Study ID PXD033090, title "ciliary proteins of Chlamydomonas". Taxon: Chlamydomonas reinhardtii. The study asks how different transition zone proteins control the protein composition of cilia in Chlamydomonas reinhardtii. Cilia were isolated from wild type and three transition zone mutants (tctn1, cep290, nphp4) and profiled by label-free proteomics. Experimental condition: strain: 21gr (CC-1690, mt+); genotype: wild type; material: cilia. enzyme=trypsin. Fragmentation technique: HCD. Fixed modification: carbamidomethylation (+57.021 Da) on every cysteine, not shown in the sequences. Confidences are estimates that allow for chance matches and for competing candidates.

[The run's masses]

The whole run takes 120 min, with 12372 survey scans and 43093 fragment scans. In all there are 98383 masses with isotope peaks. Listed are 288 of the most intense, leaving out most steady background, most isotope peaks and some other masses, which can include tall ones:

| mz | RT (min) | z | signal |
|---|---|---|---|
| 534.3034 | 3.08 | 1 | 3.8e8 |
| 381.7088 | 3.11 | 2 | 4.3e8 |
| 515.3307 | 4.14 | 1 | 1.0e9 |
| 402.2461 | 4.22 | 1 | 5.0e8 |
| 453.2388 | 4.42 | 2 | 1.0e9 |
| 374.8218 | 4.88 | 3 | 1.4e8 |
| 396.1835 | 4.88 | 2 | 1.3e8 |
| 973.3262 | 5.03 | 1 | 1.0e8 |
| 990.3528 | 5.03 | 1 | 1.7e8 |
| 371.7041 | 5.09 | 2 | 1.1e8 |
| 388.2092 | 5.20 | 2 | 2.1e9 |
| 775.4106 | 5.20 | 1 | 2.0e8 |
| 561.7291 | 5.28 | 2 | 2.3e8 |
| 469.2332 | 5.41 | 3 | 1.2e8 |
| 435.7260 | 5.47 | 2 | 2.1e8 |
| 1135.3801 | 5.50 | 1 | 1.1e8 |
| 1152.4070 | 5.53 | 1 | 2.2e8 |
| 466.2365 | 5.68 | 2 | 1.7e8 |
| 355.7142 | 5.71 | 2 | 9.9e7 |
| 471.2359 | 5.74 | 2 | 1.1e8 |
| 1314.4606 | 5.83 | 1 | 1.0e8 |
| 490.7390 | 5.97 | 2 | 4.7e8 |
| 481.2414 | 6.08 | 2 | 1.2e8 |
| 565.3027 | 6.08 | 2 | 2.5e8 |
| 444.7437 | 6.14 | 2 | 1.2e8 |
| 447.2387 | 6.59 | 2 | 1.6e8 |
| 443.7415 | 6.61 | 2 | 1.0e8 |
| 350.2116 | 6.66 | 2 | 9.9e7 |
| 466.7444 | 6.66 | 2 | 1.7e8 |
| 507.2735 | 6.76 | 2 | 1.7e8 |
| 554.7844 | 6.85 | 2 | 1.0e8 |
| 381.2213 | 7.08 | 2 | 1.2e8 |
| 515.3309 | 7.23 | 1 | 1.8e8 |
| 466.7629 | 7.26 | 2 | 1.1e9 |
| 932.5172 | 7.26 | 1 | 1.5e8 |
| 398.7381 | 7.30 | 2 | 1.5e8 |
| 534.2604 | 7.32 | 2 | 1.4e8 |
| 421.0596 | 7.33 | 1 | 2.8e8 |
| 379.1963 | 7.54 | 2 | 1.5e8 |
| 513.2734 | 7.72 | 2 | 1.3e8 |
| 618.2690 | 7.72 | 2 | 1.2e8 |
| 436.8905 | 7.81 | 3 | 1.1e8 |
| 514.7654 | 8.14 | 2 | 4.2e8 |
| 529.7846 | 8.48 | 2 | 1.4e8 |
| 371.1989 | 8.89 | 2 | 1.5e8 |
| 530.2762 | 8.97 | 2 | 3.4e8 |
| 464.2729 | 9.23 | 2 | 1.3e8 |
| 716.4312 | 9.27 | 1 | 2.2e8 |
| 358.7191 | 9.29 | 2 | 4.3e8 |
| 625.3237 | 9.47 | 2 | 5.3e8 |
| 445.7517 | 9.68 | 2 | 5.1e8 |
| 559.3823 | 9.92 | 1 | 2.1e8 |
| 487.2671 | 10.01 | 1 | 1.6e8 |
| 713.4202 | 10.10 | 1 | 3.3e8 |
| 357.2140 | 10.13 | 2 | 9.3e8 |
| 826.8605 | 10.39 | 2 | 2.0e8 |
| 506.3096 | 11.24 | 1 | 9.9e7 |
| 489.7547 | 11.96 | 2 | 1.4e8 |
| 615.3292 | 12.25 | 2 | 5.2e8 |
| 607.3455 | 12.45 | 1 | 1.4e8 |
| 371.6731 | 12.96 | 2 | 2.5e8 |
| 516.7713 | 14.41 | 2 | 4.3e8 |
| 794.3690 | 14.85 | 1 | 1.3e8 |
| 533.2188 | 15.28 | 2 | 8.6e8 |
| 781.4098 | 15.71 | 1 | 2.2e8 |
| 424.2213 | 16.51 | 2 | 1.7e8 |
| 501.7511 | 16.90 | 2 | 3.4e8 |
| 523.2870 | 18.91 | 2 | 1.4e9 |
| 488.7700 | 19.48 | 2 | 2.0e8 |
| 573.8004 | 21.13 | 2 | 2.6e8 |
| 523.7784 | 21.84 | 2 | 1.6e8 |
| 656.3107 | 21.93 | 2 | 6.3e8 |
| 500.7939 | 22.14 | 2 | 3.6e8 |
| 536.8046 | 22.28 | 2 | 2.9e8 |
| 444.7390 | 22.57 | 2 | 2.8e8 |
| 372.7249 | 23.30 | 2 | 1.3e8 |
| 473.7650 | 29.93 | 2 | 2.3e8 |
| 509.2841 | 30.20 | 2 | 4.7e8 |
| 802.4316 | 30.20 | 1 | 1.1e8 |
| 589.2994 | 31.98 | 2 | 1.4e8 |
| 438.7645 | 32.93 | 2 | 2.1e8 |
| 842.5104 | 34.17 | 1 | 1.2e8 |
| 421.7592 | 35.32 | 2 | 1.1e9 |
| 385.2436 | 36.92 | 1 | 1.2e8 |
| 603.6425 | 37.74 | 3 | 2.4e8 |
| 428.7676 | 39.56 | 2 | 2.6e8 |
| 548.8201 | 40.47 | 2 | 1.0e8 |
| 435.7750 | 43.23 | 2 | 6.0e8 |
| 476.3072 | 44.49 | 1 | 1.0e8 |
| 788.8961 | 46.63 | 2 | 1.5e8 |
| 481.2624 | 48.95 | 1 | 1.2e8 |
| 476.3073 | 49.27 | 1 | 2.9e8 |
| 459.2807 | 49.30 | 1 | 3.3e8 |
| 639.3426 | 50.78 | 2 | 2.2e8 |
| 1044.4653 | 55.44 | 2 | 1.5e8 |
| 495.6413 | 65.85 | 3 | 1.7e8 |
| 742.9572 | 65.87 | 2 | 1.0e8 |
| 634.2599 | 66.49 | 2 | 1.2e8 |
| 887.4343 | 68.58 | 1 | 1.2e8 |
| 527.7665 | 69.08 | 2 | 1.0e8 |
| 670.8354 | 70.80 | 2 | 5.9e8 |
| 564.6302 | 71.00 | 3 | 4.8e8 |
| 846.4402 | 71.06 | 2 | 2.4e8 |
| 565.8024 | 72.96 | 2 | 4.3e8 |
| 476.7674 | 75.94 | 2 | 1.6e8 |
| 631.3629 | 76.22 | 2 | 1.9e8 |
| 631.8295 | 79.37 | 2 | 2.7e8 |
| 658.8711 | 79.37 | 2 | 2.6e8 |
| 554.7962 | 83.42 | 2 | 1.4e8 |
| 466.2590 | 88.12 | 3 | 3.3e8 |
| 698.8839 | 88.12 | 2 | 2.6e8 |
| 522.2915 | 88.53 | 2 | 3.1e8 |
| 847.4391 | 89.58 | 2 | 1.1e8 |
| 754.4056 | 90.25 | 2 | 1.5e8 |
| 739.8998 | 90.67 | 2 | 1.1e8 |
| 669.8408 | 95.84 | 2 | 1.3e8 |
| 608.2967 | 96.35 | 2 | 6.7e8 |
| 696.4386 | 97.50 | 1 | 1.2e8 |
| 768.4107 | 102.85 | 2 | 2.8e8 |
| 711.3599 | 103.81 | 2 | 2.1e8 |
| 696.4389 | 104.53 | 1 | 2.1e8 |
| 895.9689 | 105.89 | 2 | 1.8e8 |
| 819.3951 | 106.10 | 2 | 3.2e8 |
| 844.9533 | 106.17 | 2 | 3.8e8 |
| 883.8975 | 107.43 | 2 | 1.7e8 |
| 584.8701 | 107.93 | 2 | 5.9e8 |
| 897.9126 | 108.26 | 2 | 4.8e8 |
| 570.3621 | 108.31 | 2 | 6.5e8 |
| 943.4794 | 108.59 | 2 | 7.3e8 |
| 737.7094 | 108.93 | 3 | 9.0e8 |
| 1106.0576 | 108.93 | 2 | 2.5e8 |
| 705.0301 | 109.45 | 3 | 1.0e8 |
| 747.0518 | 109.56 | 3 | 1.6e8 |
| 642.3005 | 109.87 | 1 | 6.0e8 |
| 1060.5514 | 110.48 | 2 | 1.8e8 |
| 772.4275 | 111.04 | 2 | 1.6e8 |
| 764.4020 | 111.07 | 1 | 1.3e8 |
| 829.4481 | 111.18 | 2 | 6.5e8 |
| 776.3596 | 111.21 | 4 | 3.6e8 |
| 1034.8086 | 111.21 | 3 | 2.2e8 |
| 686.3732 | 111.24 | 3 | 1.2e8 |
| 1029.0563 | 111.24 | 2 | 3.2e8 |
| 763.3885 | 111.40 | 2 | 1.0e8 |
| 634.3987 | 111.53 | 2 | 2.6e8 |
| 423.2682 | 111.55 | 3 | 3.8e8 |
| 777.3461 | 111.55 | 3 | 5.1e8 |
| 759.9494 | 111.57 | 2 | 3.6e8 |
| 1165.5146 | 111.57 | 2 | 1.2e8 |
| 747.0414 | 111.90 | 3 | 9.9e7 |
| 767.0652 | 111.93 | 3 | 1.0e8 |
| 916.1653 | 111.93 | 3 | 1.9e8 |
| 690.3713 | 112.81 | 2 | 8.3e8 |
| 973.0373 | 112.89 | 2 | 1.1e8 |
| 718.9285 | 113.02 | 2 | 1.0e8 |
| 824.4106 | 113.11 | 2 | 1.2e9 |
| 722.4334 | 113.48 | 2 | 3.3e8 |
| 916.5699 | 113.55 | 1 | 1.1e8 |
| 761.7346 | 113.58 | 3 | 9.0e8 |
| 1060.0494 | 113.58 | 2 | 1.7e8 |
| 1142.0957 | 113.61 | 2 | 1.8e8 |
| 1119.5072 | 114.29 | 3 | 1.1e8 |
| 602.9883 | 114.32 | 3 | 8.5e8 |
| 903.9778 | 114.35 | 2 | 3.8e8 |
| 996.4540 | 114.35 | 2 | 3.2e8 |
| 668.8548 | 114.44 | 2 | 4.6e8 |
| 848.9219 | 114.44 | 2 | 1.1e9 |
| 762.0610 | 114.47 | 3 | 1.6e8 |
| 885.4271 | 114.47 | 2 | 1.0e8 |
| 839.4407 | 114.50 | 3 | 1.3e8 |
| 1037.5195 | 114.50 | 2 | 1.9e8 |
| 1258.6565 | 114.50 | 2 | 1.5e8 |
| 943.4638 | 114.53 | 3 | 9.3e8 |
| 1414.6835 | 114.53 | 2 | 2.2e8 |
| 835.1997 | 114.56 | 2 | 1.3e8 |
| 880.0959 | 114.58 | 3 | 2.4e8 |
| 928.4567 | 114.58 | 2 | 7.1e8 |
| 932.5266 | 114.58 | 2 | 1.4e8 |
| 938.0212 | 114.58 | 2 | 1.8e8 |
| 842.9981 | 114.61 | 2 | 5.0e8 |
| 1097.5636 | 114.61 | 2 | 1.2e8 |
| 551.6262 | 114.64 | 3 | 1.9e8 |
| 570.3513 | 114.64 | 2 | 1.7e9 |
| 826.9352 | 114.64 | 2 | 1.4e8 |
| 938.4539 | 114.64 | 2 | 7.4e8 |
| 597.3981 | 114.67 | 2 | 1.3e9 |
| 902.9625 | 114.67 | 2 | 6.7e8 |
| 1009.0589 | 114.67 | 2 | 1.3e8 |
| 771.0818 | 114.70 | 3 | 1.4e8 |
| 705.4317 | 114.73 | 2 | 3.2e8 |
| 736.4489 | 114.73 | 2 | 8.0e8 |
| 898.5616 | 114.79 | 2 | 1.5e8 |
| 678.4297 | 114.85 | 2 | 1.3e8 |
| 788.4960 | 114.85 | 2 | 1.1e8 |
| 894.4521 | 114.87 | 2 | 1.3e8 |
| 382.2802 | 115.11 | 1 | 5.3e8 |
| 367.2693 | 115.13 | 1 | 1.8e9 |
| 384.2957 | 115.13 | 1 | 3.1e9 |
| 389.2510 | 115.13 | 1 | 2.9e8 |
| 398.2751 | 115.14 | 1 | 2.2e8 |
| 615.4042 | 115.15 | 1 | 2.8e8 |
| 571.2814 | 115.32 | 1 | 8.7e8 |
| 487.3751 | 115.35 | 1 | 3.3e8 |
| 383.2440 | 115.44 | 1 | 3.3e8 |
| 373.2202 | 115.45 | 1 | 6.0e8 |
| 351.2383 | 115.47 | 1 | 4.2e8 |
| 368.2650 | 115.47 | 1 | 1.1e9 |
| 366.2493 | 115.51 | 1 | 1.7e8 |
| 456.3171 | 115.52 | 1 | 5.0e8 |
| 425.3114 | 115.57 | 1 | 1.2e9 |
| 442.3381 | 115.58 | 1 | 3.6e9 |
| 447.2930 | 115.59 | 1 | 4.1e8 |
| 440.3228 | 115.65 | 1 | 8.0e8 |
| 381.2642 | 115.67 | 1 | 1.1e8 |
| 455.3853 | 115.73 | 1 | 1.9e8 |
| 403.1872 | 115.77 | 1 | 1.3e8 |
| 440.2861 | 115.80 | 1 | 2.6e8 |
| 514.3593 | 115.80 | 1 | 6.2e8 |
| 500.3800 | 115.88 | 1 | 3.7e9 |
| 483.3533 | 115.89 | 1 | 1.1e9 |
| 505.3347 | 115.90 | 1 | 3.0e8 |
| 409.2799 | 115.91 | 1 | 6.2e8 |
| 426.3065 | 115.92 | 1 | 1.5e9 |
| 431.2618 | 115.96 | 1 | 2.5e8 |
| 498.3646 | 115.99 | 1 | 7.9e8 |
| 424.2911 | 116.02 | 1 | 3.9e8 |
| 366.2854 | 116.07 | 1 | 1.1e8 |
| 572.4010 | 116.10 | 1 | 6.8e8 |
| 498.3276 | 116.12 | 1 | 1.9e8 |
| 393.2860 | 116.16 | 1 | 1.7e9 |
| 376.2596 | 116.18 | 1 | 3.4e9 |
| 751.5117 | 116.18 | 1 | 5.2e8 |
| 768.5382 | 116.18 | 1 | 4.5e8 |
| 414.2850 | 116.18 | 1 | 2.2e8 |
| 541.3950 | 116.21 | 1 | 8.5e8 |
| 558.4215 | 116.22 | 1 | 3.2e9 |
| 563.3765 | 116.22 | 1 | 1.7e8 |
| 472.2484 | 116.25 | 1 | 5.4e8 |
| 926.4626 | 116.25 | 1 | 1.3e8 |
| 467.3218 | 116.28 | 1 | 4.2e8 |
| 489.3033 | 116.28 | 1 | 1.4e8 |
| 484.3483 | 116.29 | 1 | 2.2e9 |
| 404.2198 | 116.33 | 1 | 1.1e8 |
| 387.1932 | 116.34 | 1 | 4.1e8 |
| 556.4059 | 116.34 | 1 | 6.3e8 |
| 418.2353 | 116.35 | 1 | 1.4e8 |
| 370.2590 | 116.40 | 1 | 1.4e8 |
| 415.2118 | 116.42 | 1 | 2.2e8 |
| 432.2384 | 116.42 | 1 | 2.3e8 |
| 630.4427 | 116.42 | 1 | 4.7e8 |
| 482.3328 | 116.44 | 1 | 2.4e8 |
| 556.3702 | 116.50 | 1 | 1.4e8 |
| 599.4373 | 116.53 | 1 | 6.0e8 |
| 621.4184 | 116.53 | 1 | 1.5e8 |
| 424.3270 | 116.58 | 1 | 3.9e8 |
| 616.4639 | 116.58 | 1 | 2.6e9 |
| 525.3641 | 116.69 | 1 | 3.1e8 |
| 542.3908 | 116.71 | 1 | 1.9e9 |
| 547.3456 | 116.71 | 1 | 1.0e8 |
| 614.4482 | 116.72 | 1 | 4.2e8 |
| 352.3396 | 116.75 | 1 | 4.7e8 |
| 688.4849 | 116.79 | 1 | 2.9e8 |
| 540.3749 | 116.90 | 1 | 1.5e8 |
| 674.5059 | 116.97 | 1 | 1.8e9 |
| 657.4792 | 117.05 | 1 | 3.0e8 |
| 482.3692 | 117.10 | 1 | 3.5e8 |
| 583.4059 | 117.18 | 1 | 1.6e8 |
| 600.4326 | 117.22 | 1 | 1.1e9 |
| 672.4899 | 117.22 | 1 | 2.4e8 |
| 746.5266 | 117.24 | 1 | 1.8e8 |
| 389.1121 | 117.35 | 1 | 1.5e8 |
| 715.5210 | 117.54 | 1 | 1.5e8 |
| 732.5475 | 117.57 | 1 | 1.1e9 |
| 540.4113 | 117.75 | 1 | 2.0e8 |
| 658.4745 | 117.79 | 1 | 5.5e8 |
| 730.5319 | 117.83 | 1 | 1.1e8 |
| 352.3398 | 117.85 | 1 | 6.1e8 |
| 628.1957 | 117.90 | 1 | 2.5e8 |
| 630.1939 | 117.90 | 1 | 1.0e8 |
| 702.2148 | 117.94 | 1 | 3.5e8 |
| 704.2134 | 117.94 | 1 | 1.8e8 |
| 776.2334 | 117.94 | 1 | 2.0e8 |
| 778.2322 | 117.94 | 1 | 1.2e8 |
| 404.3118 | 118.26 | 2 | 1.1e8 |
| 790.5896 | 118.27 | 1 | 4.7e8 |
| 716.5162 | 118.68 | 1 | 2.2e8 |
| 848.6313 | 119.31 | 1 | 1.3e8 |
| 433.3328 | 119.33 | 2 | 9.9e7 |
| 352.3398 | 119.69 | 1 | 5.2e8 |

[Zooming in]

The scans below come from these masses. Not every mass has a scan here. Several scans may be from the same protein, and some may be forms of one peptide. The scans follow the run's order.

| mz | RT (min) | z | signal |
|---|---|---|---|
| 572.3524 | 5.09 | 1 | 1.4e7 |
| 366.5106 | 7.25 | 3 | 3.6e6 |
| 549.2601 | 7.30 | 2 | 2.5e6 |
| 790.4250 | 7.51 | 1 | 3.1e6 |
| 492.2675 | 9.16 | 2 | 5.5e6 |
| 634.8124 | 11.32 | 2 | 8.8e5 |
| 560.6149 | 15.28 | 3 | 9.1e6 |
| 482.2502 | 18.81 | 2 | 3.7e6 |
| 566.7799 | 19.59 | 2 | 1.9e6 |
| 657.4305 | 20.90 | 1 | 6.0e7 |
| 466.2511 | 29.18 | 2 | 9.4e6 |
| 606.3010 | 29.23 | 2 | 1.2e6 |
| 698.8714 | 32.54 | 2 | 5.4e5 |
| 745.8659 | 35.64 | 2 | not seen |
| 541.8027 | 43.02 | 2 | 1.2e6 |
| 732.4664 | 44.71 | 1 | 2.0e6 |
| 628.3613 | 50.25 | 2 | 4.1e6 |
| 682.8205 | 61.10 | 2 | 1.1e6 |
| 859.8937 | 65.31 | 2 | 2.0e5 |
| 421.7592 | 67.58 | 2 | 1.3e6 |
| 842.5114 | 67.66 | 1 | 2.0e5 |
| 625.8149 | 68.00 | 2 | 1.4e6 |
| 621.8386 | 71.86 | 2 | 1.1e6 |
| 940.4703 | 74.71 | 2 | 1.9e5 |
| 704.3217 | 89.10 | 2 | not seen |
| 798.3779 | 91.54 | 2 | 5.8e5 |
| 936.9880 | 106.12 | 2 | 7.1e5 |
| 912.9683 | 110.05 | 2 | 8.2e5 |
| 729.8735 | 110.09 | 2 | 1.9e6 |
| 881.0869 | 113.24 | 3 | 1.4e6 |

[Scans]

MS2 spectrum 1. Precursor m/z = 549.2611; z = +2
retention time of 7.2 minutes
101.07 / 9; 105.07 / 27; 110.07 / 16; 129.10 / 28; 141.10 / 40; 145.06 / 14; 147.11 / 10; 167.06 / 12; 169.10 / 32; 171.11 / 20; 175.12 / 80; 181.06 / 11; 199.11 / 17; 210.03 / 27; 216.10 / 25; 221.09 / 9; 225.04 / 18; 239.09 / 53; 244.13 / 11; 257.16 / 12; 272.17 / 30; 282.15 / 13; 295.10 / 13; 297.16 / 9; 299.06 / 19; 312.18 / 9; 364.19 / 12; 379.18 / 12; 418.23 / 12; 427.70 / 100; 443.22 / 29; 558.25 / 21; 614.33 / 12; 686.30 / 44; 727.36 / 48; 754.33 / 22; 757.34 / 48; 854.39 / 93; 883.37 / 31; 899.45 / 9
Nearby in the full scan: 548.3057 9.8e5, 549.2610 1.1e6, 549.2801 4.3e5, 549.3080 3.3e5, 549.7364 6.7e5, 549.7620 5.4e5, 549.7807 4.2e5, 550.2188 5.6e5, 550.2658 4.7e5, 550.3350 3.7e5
Proposed peptide: SGVPAQDMHR
Match confidence: almost certain
Identified fragments: 427.70: y7++; 854.39: y7; 175.12: y1; 757.34: y6; 686.30: y5; 141.10: int. PA-CO; 169.10: int. PA; 443.22: y3; 558.25: y4; 110.07: immonium H; 145.06: b2; 379.18: y6++; 244.13: b3; 101.07: immonium Q; 297.16: int. PAQ; 312.18: y2

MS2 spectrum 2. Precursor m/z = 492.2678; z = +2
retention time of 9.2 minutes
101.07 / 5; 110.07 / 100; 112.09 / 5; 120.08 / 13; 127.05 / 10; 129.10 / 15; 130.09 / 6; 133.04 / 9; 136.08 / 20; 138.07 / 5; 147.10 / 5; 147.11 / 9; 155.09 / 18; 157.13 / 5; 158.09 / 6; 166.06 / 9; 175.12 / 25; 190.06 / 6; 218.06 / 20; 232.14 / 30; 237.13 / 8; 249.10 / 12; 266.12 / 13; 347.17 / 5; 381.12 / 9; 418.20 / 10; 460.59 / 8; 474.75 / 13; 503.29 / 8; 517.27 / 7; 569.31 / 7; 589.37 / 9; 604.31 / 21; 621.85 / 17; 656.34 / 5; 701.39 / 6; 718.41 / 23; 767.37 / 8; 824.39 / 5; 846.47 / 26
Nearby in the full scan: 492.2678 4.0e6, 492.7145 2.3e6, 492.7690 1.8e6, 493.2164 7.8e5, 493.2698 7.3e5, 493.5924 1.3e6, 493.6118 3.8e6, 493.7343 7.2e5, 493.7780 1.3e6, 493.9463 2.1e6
Proposed peptide: HQETLLSR
Match confidence: almost certain
Identified fragments: 110.07: immonium H; 846.47: y7; 175.12: y1; 718.41: y6; 266.12: b2; 249.10: b2-NH3; 589.37: y5; 158.09: y1-NH3; 101.07: immonium Q; 112.09: immonium R-NH3

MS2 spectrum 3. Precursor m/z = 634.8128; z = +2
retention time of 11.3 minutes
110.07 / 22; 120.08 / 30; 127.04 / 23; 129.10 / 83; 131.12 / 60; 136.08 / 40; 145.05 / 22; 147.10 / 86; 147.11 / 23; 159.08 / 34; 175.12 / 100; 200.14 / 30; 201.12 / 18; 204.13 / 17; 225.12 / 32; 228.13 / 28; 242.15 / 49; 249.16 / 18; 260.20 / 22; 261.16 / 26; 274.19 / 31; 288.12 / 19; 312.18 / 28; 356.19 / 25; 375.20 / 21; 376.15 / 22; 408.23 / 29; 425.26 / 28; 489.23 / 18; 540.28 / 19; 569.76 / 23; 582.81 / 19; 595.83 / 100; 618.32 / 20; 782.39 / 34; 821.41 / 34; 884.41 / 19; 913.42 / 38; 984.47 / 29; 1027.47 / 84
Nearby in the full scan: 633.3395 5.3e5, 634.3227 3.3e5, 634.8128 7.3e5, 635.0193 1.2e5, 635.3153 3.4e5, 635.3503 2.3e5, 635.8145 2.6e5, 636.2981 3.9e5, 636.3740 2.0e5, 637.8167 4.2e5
Proposed peptide: LQNMNQDLHR
Match confidence: almost certain
Identified fragments: 175.12: y1; 1027.47: y8; 242.15: b2; 913.42: y7; 782.39: y6; 225.12: b2-NH3; 425.26: y3; 312.18: y2; 356.19: b3; 569.76: y9-NH3++; 110.07: immonium H; 540.28: y4

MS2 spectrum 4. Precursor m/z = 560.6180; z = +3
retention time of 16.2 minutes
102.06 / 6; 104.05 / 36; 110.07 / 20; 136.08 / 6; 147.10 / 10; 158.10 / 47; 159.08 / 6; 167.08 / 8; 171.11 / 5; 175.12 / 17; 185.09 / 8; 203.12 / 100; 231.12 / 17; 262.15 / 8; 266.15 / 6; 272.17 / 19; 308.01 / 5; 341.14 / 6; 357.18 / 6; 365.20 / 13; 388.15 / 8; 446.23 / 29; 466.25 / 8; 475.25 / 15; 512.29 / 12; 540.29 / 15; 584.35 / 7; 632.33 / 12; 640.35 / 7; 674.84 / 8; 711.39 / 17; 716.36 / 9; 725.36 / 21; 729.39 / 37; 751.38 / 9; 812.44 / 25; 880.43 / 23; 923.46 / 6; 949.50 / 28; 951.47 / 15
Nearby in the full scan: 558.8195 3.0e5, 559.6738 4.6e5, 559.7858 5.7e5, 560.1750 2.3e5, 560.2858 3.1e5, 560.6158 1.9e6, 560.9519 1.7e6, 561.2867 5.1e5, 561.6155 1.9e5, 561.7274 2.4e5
Proposed peptide: RPTNAPGGEAPSVPSSR
Match confidence: highly likely
Identified fragments: 729.39: y7; 446.23: y4; 880.43: b9; 175.12: y1; 540.29: b5; 951.47: b10; 365.20: y7++; 632.33: y6; 751.38: b8; 262.15: y2; 341.14: int. PGGE; 102.06: immonium E; 923.46: a10
Likely interfering peptide: MVTGDNIHTAQHISR [z=3] - 231.12: b2; 512.29: y4; 640.35: y5; 711.39: y6; 812.44: y7; 949.50: y8

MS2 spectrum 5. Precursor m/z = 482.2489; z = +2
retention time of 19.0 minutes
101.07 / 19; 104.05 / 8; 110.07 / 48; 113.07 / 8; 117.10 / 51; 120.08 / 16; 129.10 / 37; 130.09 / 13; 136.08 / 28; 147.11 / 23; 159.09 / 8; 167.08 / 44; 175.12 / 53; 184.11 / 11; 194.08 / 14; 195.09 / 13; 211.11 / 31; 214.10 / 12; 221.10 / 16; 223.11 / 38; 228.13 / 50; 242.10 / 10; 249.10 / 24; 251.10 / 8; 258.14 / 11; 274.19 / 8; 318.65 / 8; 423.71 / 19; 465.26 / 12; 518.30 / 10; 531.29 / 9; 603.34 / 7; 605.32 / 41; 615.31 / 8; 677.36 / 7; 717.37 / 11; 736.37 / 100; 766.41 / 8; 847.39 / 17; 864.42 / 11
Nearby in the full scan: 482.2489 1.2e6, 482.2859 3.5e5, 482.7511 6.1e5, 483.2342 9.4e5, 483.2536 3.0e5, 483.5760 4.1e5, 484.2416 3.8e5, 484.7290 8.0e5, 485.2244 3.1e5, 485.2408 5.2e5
Proposed peptide: VQMSTLER
Match confidence: almost certain
Identified fragments: 736.37: y6; 175.12: y1; 228.13: b2; 605.32: y5; 211.11: b2-NH3; 101.07: immonium Q; 423.71: y7-H2O++; 847.39: y7-NH3; 864.42: y7; 518.30: y4; 104.05: immonium M

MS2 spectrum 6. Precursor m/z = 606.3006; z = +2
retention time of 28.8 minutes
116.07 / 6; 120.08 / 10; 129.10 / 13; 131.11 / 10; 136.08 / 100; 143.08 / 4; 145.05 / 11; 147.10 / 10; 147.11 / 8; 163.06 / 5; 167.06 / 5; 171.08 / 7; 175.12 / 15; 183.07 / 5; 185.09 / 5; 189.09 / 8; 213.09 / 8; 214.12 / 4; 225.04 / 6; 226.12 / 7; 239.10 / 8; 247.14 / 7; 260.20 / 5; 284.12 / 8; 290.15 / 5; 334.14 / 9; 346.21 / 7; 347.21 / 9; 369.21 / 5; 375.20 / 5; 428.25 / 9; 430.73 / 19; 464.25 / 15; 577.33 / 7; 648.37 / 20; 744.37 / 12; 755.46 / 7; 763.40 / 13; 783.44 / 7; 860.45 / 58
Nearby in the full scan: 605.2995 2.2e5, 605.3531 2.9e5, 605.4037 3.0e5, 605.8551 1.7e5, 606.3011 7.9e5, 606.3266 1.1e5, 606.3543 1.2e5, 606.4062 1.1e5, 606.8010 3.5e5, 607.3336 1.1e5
Proposed peptide: STYPDAISTTR
Match confidence: almost certain
Identified fragments: 136.08: immonium Y; 860.45: y8; 648.37: y6; 430.73: y8++; 175.12: y1; 464.25: y4; 763.40: y7; 334.14: b3-H2O; 213.09: int. PD; 189.09: b2; 284.12: int. PDA; 171.08: b2-H2O; 577.33: y5; 185.09: int. PD-CO

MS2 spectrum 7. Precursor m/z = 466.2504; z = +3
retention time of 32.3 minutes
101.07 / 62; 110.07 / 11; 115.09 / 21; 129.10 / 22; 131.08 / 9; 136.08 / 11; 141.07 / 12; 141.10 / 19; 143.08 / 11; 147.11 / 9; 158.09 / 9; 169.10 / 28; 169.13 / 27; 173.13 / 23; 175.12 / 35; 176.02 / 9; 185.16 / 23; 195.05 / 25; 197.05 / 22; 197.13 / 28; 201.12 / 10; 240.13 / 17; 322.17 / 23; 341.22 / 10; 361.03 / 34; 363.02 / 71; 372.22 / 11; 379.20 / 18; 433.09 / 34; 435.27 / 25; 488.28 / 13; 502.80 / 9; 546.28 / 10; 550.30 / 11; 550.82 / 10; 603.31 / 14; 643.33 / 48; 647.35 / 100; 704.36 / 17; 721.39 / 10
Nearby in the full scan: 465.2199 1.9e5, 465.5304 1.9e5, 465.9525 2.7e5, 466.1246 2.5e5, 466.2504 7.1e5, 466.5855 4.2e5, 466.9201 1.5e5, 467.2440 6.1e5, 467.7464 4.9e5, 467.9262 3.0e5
Proposed peptide: AAPAAASLTPAHYR
Match confidence: highly likely
Identified fragments: 643.33: y5; 175.12: y1; 322.17: y5++; 115.09: a2; 240.13: b3; 136.08: immonium Y; 143.08: b2; 110.07: immonium H; 546.28: y4; 158.09: y1-NH3

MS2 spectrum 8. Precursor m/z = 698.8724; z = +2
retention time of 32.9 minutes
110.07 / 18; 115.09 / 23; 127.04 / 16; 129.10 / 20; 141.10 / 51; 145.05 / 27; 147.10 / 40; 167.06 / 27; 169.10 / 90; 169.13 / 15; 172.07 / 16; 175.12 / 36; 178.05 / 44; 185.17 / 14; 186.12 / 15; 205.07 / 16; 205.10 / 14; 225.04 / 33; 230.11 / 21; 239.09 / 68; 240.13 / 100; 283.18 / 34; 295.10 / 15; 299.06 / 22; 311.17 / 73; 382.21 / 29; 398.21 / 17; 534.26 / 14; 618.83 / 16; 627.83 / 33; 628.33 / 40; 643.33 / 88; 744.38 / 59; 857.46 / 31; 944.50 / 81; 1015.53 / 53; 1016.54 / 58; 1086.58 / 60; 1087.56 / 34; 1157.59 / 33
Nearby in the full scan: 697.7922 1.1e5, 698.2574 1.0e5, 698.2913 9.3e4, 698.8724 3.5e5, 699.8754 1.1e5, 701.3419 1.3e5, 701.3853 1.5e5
Same neutral mass as scan 7, in a different charge state. Recurring here: that scan's b3, y1 and y5.
Proposed peptide: AAPAAASLTPAHYR
Match confidence: almost certain
Identified fragments: 240.13: b3; 169.10: int. AP; 643.33: y5; 944.50: y8; 311.17: b4; 1086.58: y10; 744.38: y6; 1016.54: y9 isotope; 1015.53: y9; 141.10: int. AP-CO; 628.33: y12++ isotope; 175.12: y1; 283.18: a4; 1157.59: y11; 627.83: y12++; 857.46: y7; 382.21: b5; 115.09: a2; 230.11: int. AAS; 110.07: immonium H; 398.21: int. PAAAS; 618.83: y12-H2O++

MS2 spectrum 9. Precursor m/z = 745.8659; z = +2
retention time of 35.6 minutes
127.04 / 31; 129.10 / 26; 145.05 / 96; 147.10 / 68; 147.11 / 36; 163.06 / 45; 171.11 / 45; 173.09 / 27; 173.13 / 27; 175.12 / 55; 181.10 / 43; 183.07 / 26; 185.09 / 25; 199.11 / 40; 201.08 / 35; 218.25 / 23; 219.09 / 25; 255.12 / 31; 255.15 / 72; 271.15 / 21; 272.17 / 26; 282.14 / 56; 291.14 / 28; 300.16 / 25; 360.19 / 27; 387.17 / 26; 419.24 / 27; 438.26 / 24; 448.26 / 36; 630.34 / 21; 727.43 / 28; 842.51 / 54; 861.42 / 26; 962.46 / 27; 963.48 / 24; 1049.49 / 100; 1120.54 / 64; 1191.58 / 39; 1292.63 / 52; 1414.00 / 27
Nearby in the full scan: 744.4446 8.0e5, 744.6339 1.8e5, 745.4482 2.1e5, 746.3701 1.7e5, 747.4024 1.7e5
Proposed peptide: PTTAASTSSGPNPFR
Match confidence: almost certain
Identified fragments: 1049.49: y10; 1120.54: y11; 282.14: b3-H2O; 175.12: y1; 1292.63: y13; 171.11: a2; 181.10: b2-H2O; 199.11: b2; 1191.58: y12; 173.09: int. TA; 962.46: y9; 419.24: y3; 861.42: y8; 300.16: b3; 630.34: y5

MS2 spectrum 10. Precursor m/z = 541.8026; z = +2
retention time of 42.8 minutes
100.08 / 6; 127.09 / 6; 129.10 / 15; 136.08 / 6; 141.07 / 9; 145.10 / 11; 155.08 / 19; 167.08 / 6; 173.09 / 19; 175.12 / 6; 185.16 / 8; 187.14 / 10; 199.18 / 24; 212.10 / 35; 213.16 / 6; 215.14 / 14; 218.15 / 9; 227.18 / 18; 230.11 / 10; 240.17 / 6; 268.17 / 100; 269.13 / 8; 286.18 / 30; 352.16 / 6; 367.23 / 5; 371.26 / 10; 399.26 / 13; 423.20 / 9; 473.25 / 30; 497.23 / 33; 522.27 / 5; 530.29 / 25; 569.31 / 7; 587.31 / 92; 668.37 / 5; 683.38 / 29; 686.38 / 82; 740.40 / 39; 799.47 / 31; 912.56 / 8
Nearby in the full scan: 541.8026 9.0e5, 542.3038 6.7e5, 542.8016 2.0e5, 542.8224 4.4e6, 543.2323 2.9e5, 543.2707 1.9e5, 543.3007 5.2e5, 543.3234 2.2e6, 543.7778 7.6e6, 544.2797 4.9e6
Proposed peptide: GTALGPLPGSGR
Match confidence: highly likely
Identified fragments: 268.17: int. LGP; 740.40: y8; 212.10: b3-H2O; 286.18: int. TAL; 683.38: y7; 230.11: b3; 141.07: b2-H2O; 569.31: y6-NH3; 175.12: y1

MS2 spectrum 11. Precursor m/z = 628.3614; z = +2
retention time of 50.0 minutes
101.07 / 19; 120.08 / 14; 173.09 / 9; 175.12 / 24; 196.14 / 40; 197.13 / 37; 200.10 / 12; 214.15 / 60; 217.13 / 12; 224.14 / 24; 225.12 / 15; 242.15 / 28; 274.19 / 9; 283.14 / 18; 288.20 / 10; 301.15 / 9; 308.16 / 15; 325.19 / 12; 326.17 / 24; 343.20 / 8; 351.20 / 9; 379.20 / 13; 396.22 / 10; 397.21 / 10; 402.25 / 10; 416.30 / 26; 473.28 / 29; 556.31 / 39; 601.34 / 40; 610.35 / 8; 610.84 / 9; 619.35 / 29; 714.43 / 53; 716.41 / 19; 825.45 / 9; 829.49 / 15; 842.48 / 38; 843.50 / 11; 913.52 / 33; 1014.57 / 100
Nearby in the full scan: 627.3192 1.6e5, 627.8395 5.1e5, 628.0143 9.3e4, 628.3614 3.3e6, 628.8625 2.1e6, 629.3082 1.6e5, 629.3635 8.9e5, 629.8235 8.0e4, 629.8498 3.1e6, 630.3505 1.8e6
Proposed peptide: QLTAQLQAQVR
Match confidence: almost certain
Identified fragments: 1014.57: y9; 214.15: a2; 714.43: y6; 601.34: y5; 842.48: y7; 913.52: y8; 473.28: y4; 619.35: precursor-H2O++; 242.15: b2; 175.12: y1; 224.14: b2-H2O; 326.17: b3-NH3; 101.07: a1; 283.14: int. TAQ-H2O; 225.12: b2-NH3; 325.19: b3-H2O; 200.10: int. AQ; 402.25: y3; 397.21: b4-NH3; 396.22: b4-H2O; 274.19: y2; 825.45: y7-NH3; 301.15: int. TAQ; 173.09: int. TA; 343.20: b3

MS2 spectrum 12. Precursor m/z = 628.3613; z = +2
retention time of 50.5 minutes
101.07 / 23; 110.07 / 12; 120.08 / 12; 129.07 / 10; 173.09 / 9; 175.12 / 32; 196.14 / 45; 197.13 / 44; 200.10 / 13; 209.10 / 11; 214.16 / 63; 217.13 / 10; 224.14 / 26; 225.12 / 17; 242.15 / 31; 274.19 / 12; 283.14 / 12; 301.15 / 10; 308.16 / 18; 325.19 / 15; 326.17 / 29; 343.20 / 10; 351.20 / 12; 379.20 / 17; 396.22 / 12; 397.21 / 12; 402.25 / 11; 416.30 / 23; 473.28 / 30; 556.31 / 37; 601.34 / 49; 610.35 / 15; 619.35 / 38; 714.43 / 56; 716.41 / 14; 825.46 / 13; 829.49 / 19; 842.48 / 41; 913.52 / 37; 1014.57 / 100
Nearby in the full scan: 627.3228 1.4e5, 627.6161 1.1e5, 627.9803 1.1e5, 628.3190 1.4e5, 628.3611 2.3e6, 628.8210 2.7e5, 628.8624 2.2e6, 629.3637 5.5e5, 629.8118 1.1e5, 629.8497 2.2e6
Same precursor as scan 11. Recurring here: scan 11's y2, y3, y4, y5, y6, y7, y8 and y9.
Proposed peptide: QLTAQLQAQVR
Match confidence: almost certain
Identified fragments: 1014.57: y9; 214.16: a2; 714.43: y6; 601.34: y5; 842.48: y7; 619.35: precursor-H2O++; 913.52: y8; 175.12: y1; 242.15: b2; 473.28: y4; 326.17: b3-NH3; 224.14: b2-H2O; 101.07: a1; 225.12: b2-NH3; 325.19: b3-H2O; 200.10: int. AQ; 825.46: y7-NH3; 283.14: int. TAQ-H2O; 397.21: b4-NH3; 396.22: b4-H2O; 274.19: y2; 402.25: y3; 343.20: b3; 301.15: int. TAQ; 173.09: int. TA

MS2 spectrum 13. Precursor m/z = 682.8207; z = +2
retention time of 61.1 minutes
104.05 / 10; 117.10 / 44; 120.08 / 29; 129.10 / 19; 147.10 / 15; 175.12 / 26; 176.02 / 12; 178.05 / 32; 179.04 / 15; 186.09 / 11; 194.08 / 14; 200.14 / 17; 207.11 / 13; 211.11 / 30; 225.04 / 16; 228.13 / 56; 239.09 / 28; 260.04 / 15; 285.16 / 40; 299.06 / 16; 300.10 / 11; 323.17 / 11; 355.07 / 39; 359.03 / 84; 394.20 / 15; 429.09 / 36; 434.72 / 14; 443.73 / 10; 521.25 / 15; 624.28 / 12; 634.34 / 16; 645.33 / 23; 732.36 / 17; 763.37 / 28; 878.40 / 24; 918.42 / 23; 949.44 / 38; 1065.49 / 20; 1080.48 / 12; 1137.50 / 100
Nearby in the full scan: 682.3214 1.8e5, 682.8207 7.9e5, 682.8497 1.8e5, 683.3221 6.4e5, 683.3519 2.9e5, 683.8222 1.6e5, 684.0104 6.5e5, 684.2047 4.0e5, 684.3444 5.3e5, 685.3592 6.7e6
Proposed peptide: VQGMADELNTMR
Match confidence: almost certain
Identified fragments: 1137.50: y10; 228.13: b2; 285.16: b3; 949.44: y8; 211.11: b2-NH3; 763.37: y6; 175.12: y1; 878.40: y7; 200.14: a2; 634.34: y5; 521.25: y4; 1080.48: y9; 624.28: y11-H2O++; 186.09: int. QG; 104.05: immonium M

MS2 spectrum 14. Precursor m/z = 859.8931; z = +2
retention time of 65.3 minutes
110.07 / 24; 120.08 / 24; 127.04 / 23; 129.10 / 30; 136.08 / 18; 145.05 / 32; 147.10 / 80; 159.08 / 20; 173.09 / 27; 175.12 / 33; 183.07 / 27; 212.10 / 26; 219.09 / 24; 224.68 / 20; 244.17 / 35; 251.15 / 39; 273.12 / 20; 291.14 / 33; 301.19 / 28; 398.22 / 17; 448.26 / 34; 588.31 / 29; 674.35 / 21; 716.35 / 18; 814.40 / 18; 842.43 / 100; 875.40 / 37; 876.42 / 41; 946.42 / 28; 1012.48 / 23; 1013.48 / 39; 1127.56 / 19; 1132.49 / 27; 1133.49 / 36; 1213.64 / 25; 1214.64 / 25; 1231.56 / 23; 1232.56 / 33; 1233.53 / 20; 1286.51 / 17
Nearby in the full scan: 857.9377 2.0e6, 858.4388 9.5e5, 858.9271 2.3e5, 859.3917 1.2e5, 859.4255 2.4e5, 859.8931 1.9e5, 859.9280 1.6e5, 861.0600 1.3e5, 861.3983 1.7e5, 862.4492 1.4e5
Proposed peptide: DSAGGVVWADGDSAGTPR isolated at M+1
Match confidence: more likely than not
Identified fragments: 875.40: y9; 1133.49: y11 isotope; 175.12: y1; 1232.56: y12 isotope; 588.31: y6; 946.42: y10; 1132.49: y11; 1231.56: y12

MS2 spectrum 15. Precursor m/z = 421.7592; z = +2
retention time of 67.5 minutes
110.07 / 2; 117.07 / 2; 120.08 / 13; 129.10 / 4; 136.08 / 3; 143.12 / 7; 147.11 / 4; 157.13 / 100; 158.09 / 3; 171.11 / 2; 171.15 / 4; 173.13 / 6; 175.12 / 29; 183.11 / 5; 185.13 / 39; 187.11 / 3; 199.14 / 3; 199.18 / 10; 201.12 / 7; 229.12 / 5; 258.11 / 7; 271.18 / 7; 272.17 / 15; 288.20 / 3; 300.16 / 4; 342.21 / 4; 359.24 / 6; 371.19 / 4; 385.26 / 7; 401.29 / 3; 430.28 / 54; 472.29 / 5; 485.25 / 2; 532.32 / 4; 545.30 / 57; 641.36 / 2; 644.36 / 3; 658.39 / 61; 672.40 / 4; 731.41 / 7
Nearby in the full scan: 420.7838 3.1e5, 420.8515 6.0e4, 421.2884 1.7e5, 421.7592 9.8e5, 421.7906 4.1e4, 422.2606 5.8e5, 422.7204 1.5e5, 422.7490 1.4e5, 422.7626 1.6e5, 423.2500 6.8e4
Proposed peptide: ALLDAALR
Match confidence: almost certain
Identified fragments: 157.13: a2; 658.39: y6; 545.30: y5; 430.28: y4; 185.13: b2; 175.12: y1; 201.12: int. LD-CO; 258.11: int. DAA; 271.18: y2-NH3; 359.24: y3; 229.12: int. LD; 342.21: y3-NH3; 371.19: int. LDAA; 300.16: int. LDA; 158.09: y1-NH3; 288.20: y2; 641.36: y6-NH3

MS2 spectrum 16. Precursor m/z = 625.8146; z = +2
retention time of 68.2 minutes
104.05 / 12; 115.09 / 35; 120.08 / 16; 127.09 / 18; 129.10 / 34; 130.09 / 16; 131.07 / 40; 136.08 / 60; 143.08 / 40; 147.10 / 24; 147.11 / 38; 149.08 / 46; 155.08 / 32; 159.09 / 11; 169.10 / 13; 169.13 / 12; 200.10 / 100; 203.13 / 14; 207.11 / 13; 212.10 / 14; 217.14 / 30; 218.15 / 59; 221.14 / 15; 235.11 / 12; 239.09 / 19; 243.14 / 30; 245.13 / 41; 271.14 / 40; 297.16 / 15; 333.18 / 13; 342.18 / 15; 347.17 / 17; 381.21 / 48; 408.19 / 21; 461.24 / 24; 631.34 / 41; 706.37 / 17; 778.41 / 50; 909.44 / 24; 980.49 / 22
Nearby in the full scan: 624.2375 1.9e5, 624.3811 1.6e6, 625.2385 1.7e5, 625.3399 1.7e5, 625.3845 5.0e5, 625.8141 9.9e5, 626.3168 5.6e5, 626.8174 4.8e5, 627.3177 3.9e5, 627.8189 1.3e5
Proposed peptide: GAAAANGAPNSPPR
Match confidence: less likely
Identified fragments: 200.10: b3; 271.14: b4; 243.14: a4; 909.44: y9; 980.49: y10; 342.18: b5

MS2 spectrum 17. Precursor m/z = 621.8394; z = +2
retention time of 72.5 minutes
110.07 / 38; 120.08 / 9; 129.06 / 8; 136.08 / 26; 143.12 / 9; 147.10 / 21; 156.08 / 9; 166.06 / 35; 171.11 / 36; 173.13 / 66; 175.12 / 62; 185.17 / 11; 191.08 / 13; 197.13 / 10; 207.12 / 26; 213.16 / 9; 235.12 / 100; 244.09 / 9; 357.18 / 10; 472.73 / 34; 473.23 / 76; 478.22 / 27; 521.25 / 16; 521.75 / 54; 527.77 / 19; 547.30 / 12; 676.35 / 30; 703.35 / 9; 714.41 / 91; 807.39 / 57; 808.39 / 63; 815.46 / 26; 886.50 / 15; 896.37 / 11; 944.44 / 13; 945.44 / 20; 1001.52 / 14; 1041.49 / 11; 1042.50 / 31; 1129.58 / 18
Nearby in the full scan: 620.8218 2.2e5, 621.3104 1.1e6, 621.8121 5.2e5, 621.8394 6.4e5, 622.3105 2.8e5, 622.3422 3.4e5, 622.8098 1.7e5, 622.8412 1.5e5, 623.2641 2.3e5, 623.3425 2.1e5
Proposed peptide: LGADATPLTIDR
Match confidence: almost certain
Identified fragments: 714.41: y6; 175.12: y1; 171.11: b2; 815.46: y7; 1129.58: y11; 886.50: y8; 1001.52: y9; 357.18: b4; 143.12: a2; 244.09: int. GAD
Likely interfering peptide: SLPHMELAGMR [z=2] - 547.30: y5; 676.35: y6; 807.39: y7; 944.44: y8; 1041.49: y9

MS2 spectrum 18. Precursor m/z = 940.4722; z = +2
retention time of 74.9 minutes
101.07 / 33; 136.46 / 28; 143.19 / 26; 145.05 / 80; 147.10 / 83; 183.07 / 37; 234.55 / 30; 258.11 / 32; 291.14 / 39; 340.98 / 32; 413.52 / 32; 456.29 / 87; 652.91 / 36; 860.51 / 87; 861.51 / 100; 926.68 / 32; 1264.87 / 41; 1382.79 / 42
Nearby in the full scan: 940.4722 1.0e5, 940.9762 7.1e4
Proposed peptide: unidentified

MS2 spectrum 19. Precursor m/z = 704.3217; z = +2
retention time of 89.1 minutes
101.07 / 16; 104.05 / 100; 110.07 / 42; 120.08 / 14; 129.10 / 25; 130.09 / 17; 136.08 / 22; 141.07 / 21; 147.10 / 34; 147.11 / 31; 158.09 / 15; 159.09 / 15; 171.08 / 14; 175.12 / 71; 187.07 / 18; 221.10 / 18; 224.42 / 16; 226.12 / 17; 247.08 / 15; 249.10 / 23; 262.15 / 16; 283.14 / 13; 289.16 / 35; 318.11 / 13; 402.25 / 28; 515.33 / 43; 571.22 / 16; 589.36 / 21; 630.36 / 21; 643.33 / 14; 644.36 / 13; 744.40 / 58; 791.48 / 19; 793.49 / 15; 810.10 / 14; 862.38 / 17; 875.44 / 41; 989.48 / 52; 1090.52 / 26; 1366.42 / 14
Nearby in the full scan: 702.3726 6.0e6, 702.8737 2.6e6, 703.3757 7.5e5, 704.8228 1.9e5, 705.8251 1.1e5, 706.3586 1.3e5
Proposed peptide: ADMTNMNDLLNR
Match confidence: almost certain
Identified fragments: 104.05: immonium M; 175.12: y1; 744.40: y6; 989.48: y8; 515.33: y4; 875.44: y7; 289.16: y2; 402.25: y3; 630.36: y5; 187.07: b2; 247.08: int. DM; 158.09: y1-NH3; 318.11: b3

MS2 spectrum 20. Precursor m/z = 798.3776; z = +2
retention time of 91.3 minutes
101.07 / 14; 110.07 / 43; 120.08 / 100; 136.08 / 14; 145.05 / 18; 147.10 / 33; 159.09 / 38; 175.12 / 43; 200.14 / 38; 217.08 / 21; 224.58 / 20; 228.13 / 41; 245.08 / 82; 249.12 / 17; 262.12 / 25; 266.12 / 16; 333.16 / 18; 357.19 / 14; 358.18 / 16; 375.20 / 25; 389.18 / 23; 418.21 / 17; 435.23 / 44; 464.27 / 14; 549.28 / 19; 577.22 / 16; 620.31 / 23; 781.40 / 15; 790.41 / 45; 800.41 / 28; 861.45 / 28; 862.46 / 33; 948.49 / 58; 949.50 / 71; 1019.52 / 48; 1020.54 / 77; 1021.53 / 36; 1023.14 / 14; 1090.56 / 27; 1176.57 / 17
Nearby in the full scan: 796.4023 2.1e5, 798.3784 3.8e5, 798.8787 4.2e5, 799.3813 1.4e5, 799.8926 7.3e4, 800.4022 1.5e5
Proposed peptide: DEFNAASAGLANPYR
Match confidence: almost certain
Identified fragments: 120.08: immonium F; 245.08: b2; 948.49: y9; 1019.52: y10; 790.41: y7; 435.23: y3; 175.12: y1; 861.45: y8; 1090.56: y11; 262.12: int. FN; 620.31: y5; 217.08: a2; 549.28: y4; 333.16: int. FNA; 418.21: y3-NH3; 577.22: b5; 136.08: immonium Y

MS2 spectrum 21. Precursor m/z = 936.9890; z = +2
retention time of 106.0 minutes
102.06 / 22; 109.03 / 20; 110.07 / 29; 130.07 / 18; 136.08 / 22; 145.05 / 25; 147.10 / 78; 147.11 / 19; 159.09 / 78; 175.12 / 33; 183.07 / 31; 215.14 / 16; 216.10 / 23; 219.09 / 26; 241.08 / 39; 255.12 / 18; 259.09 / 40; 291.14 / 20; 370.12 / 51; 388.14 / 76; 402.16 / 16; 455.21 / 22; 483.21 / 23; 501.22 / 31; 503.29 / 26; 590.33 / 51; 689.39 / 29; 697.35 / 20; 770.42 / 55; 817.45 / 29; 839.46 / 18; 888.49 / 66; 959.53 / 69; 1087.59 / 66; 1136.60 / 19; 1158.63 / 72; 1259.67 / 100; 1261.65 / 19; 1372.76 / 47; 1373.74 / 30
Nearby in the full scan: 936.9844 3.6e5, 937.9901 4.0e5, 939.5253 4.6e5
Proposed peptide: EEEILTAQAAQVSSQIR
Match confidence: almost certain
Identified fragments: 1259.67: y12; 388.14: b3; 1158.63: y11; 959.53: y9; 1087.59: y10; 888.49: y8; 370.12: b3-H2O; 590.33: y5; 1372.76: y13; 259.09: b2; 241.08: b2-H2O; 175.12: y1; 501.22: b4; 689.39: y6; 817.45: y7; 503.29: y4; 483.21: b4-H2O; 216.10: int. SQ; 102.06: a1; 697.35: b6-H2O; 215.14: int. LT

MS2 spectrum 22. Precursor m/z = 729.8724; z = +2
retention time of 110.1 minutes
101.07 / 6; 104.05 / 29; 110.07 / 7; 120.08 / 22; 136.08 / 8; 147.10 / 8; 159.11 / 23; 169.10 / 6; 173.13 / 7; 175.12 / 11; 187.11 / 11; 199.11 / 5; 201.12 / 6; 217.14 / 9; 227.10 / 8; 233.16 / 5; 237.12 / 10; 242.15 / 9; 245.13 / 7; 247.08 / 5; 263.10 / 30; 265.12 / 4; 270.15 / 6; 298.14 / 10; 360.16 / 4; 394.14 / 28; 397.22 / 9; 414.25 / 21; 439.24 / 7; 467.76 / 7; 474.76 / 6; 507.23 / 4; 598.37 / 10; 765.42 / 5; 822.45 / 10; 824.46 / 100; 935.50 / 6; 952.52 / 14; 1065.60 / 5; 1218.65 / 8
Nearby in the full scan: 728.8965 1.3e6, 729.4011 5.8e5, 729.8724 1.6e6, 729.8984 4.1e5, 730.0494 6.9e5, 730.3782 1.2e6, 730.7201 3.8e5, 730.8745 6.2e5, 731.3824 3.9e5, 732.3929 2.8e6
Proposed peptide: FDMLQPEAIPAAR
Match confidence: almost certain
Identified fragments: 824.46: y8; 263.10: b2; 104.05: immonium M; 394.14: b3; 120.08: immonium F; 414.25: y4; 952.52: y9; 175.12: y1; 598.37: y6; 298.14: int. PEA; 217.14: int. ML-CO; 242.15: int. LQ; 397.22: y4-NH3; 227.10: int. PE; 245.13: int. ML; 467.76: y9-H2O++; 101.07: immonium Q; 935.50: y9-NH3; 169.10: int. PA; 247.08: int. DM; 199.11: int. PE-CO; 1065.60: y10; 360.16: int. DML; 507.23: b4

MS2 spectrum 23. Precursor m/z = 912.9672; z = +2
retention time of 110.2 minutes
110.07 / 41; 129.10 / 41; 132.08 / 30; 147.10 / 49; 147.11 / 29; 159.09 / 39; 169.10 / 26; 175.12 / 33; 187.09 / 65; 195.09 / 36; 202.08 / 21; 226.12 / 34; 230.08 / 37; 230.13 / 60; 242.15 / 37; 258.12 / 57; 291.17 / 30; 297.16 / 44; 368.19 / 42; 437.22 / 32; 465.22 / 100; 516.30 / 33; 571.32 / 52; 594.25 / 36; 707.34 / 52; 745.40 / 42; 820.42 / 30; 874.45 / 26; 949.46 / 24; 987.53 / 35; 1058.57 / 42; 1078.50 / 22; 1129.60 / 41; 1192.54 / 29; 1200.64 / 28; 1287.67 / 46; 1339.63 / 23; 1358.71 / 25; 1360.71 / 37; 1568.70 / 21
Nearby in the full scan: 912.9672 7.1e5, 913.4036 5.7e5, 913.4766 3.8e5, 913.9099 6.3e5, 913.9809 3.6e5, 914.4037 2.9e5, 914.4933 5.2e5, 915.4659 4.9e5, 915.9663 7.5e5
Proposed peptide: HGAGAAPTDLSMALAGISGK
Match confidence: about even
Identified fragments: 465.22: b6; 129.10: y1-H2O; 110.07: immonium H; 1360.71: y14; 195.09: b2; 437.22: b10-H2O++; 291.17: y3; 147.11: y1
Likely interfering peptide: AWNNFNEEILESCAK [z=2] - 258.12: b2; 594.25: y5; 707.34: y6; 820.42: y7; 1078.50: y9; 1192.54: y10

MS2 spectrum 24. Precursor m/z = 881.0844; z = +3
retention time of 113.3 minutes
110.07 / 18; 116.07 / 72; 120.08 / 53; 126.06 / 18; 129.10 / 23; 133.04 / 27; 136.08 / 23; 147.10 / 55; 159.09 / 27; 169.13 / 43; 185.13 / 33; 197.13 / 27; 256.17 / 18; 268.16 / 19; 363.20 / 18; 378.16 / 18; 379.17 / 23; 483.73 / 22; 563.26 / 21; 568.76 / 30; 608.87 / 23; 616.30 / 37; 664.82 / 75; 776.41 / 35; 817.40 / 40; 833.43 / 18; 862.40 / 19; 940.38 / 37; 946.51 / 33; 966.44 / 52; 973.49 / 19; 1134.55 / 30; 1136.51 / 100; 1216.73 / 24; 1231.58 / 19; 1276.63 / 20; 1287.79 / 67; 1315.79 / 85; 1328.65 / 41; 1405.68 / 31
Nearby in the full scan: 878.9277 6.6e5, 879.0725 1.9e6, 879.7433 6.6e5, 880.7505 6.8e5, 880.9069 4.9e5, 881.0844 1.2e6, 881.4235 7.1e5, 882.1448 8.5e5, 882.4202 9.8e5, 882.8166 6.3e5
Proposed peptide: RPEFFVGLGTGDEVPVCMQSSEAK isolated at M+1
Match confidence: highly likely
Identified fragments: 1136.51: y10; 120.08: immonium F; 940.38: y8; 776.41: b6; 946.51: b8; 1405.68: b13; 568.76: y10++; 133.04: immonium C(cam); 129.10: y1-H2O; 1276.63: b12; 833.43: b7

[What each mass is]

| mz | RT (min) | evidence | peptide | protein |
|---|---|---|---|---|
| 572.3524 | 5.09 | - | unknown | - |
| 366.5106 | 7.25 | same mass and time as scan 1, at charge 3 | SGVPAQDMHR | Flagellar associated protein (A0A2K3D3W4) |
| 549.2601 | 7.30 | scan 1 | SGVPAQDMHR | Flagellar associated protein (A0A2K3D3W4) |
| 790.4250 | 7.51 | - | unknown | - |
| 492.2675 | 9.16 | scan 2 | HQETLLSR | Flagellar associated protein (A0A2K3D3W4) |
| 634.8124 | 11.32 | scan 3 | LQNMNQDLHR | Flagellar associated protein (A0A2K3D3W4) |
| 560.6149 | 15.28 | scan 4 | RPTNAPGGEAPSVPSSR | Flagellar associated protein (A0A2K3D3W4) |
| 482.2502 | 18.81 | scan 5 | VQMSTLER | Flagellar associated protein (A0A2K3D3W4) |
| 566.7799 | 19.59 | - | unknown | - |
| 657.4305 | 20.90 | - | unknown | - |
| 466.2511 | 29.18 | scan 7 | AAPAAASLTPAHYR | Uncharacterized protein (A0A2K3E4N7) |
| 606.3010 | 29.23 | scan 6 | STYPDAISTTR | Flagellar associated protein (A0A2K3D3W4) |
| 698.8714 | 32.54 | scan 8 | AAPAAASLTPAHYR | Uncharacterized protein (A0A2K3E4N7) |
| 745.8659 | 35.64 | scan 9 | PTTAASTSSGPNPFR | Flagellar associated protein (A0A2K3DS96) |
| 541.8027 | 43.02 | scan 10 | GTALGPLPGSGR | Flagellar associated protein (A0A2K3D3W4) |
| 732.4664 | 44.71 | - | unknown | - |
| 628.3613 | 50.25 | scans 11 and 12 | QLTAQLQAQVR | Flagellar associated protein (A0A2K3DS96) |
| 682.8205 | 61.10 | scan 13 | VQGMADELNTMR | Flagellar associated protein (A0A2K3D3W4) |
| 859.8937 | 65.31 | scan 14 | DSAGGVVWADGDSAGTPR isolated at M+1 (uncertain) | Flagellar associated protein (A0A2K3D3W4), if the peptide is right |
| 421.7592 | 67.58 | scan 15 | ALLDAALR | Flagellar associated protein (A0A2K3D3W4) |
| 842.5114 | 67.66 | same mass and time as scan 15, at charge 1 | ALLDAALR | Flagellar associated protein (A0A2K3D3W4) |
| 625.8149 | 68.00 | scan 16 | GAAAANGAPNSPPR (only a guess) | Flagellar associated protein (A0A2K3D3W4), if the peptide is right |
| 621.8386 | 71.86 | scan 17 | LGADATPLTIDR | Flagellar associated protein (A0A2K3DS96) |
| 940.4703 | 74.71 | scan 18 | unknown | - |
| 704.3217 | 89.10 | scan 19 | ADMTNMNDLLNR | Flagellar associated protein (A0A2K3D3W4) |
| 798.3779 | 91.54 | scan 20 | DEFNAASAGLANPYR | Flagellar associated protein (A0A2K3DS96) |
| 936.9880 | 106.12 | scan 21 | EEEILTAQAAQVSSQIR | Uncharacterized protein (A0A2K3E4N7) |
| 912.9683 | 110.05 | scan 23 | HGAGAAPTDLSMALAGISGK (uncertain) | Flagellar associated protein (A0A2K3D3W4), if the peptide is right |
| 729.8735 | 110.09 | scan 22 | FDMLQPEAIPAAR | Uncharacterized protein (A0A2K3E4N7) |
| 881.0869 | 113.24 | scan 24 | RPEFFVGLGTGDEVPVCMQSSEAK isolated at M+1 | Flagellar associated protein (A0A2K3D3W4) |

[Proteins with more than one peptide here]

- Scans 1, 2, 3, 4, 5, 6, 10, 13, 15, 19 and 24: 11 peptides of Flagellar associated protein (CHLRE_12g518050v5, A0A2K3D3W4). These scans cover residues 206-217, 289-296, 335-345, 472-479, 550-561, 604-611, 641-652, 687-696, 770-786, 946-955 and 1002-1025 of its 1468 residues. Scans 14, 16 and 23 may belong here too.
- Scans 7, 8, 21 and 22: 3 peptides of Uncharacterized protein (CHLRE_01g001100v5, A0A2K3E4N7). These scans cover residues 264-276, 328-344 and 385-398 of its 681 residues.
- Scans 9, 11, 12, 17 and 20: 4 peptides of Flagellar associated protein (CHLRE_05g245701v5, A0A2K3DS96). These scans cover residues 791-801, 925-954 and 1027-1038 of its 1326 residues.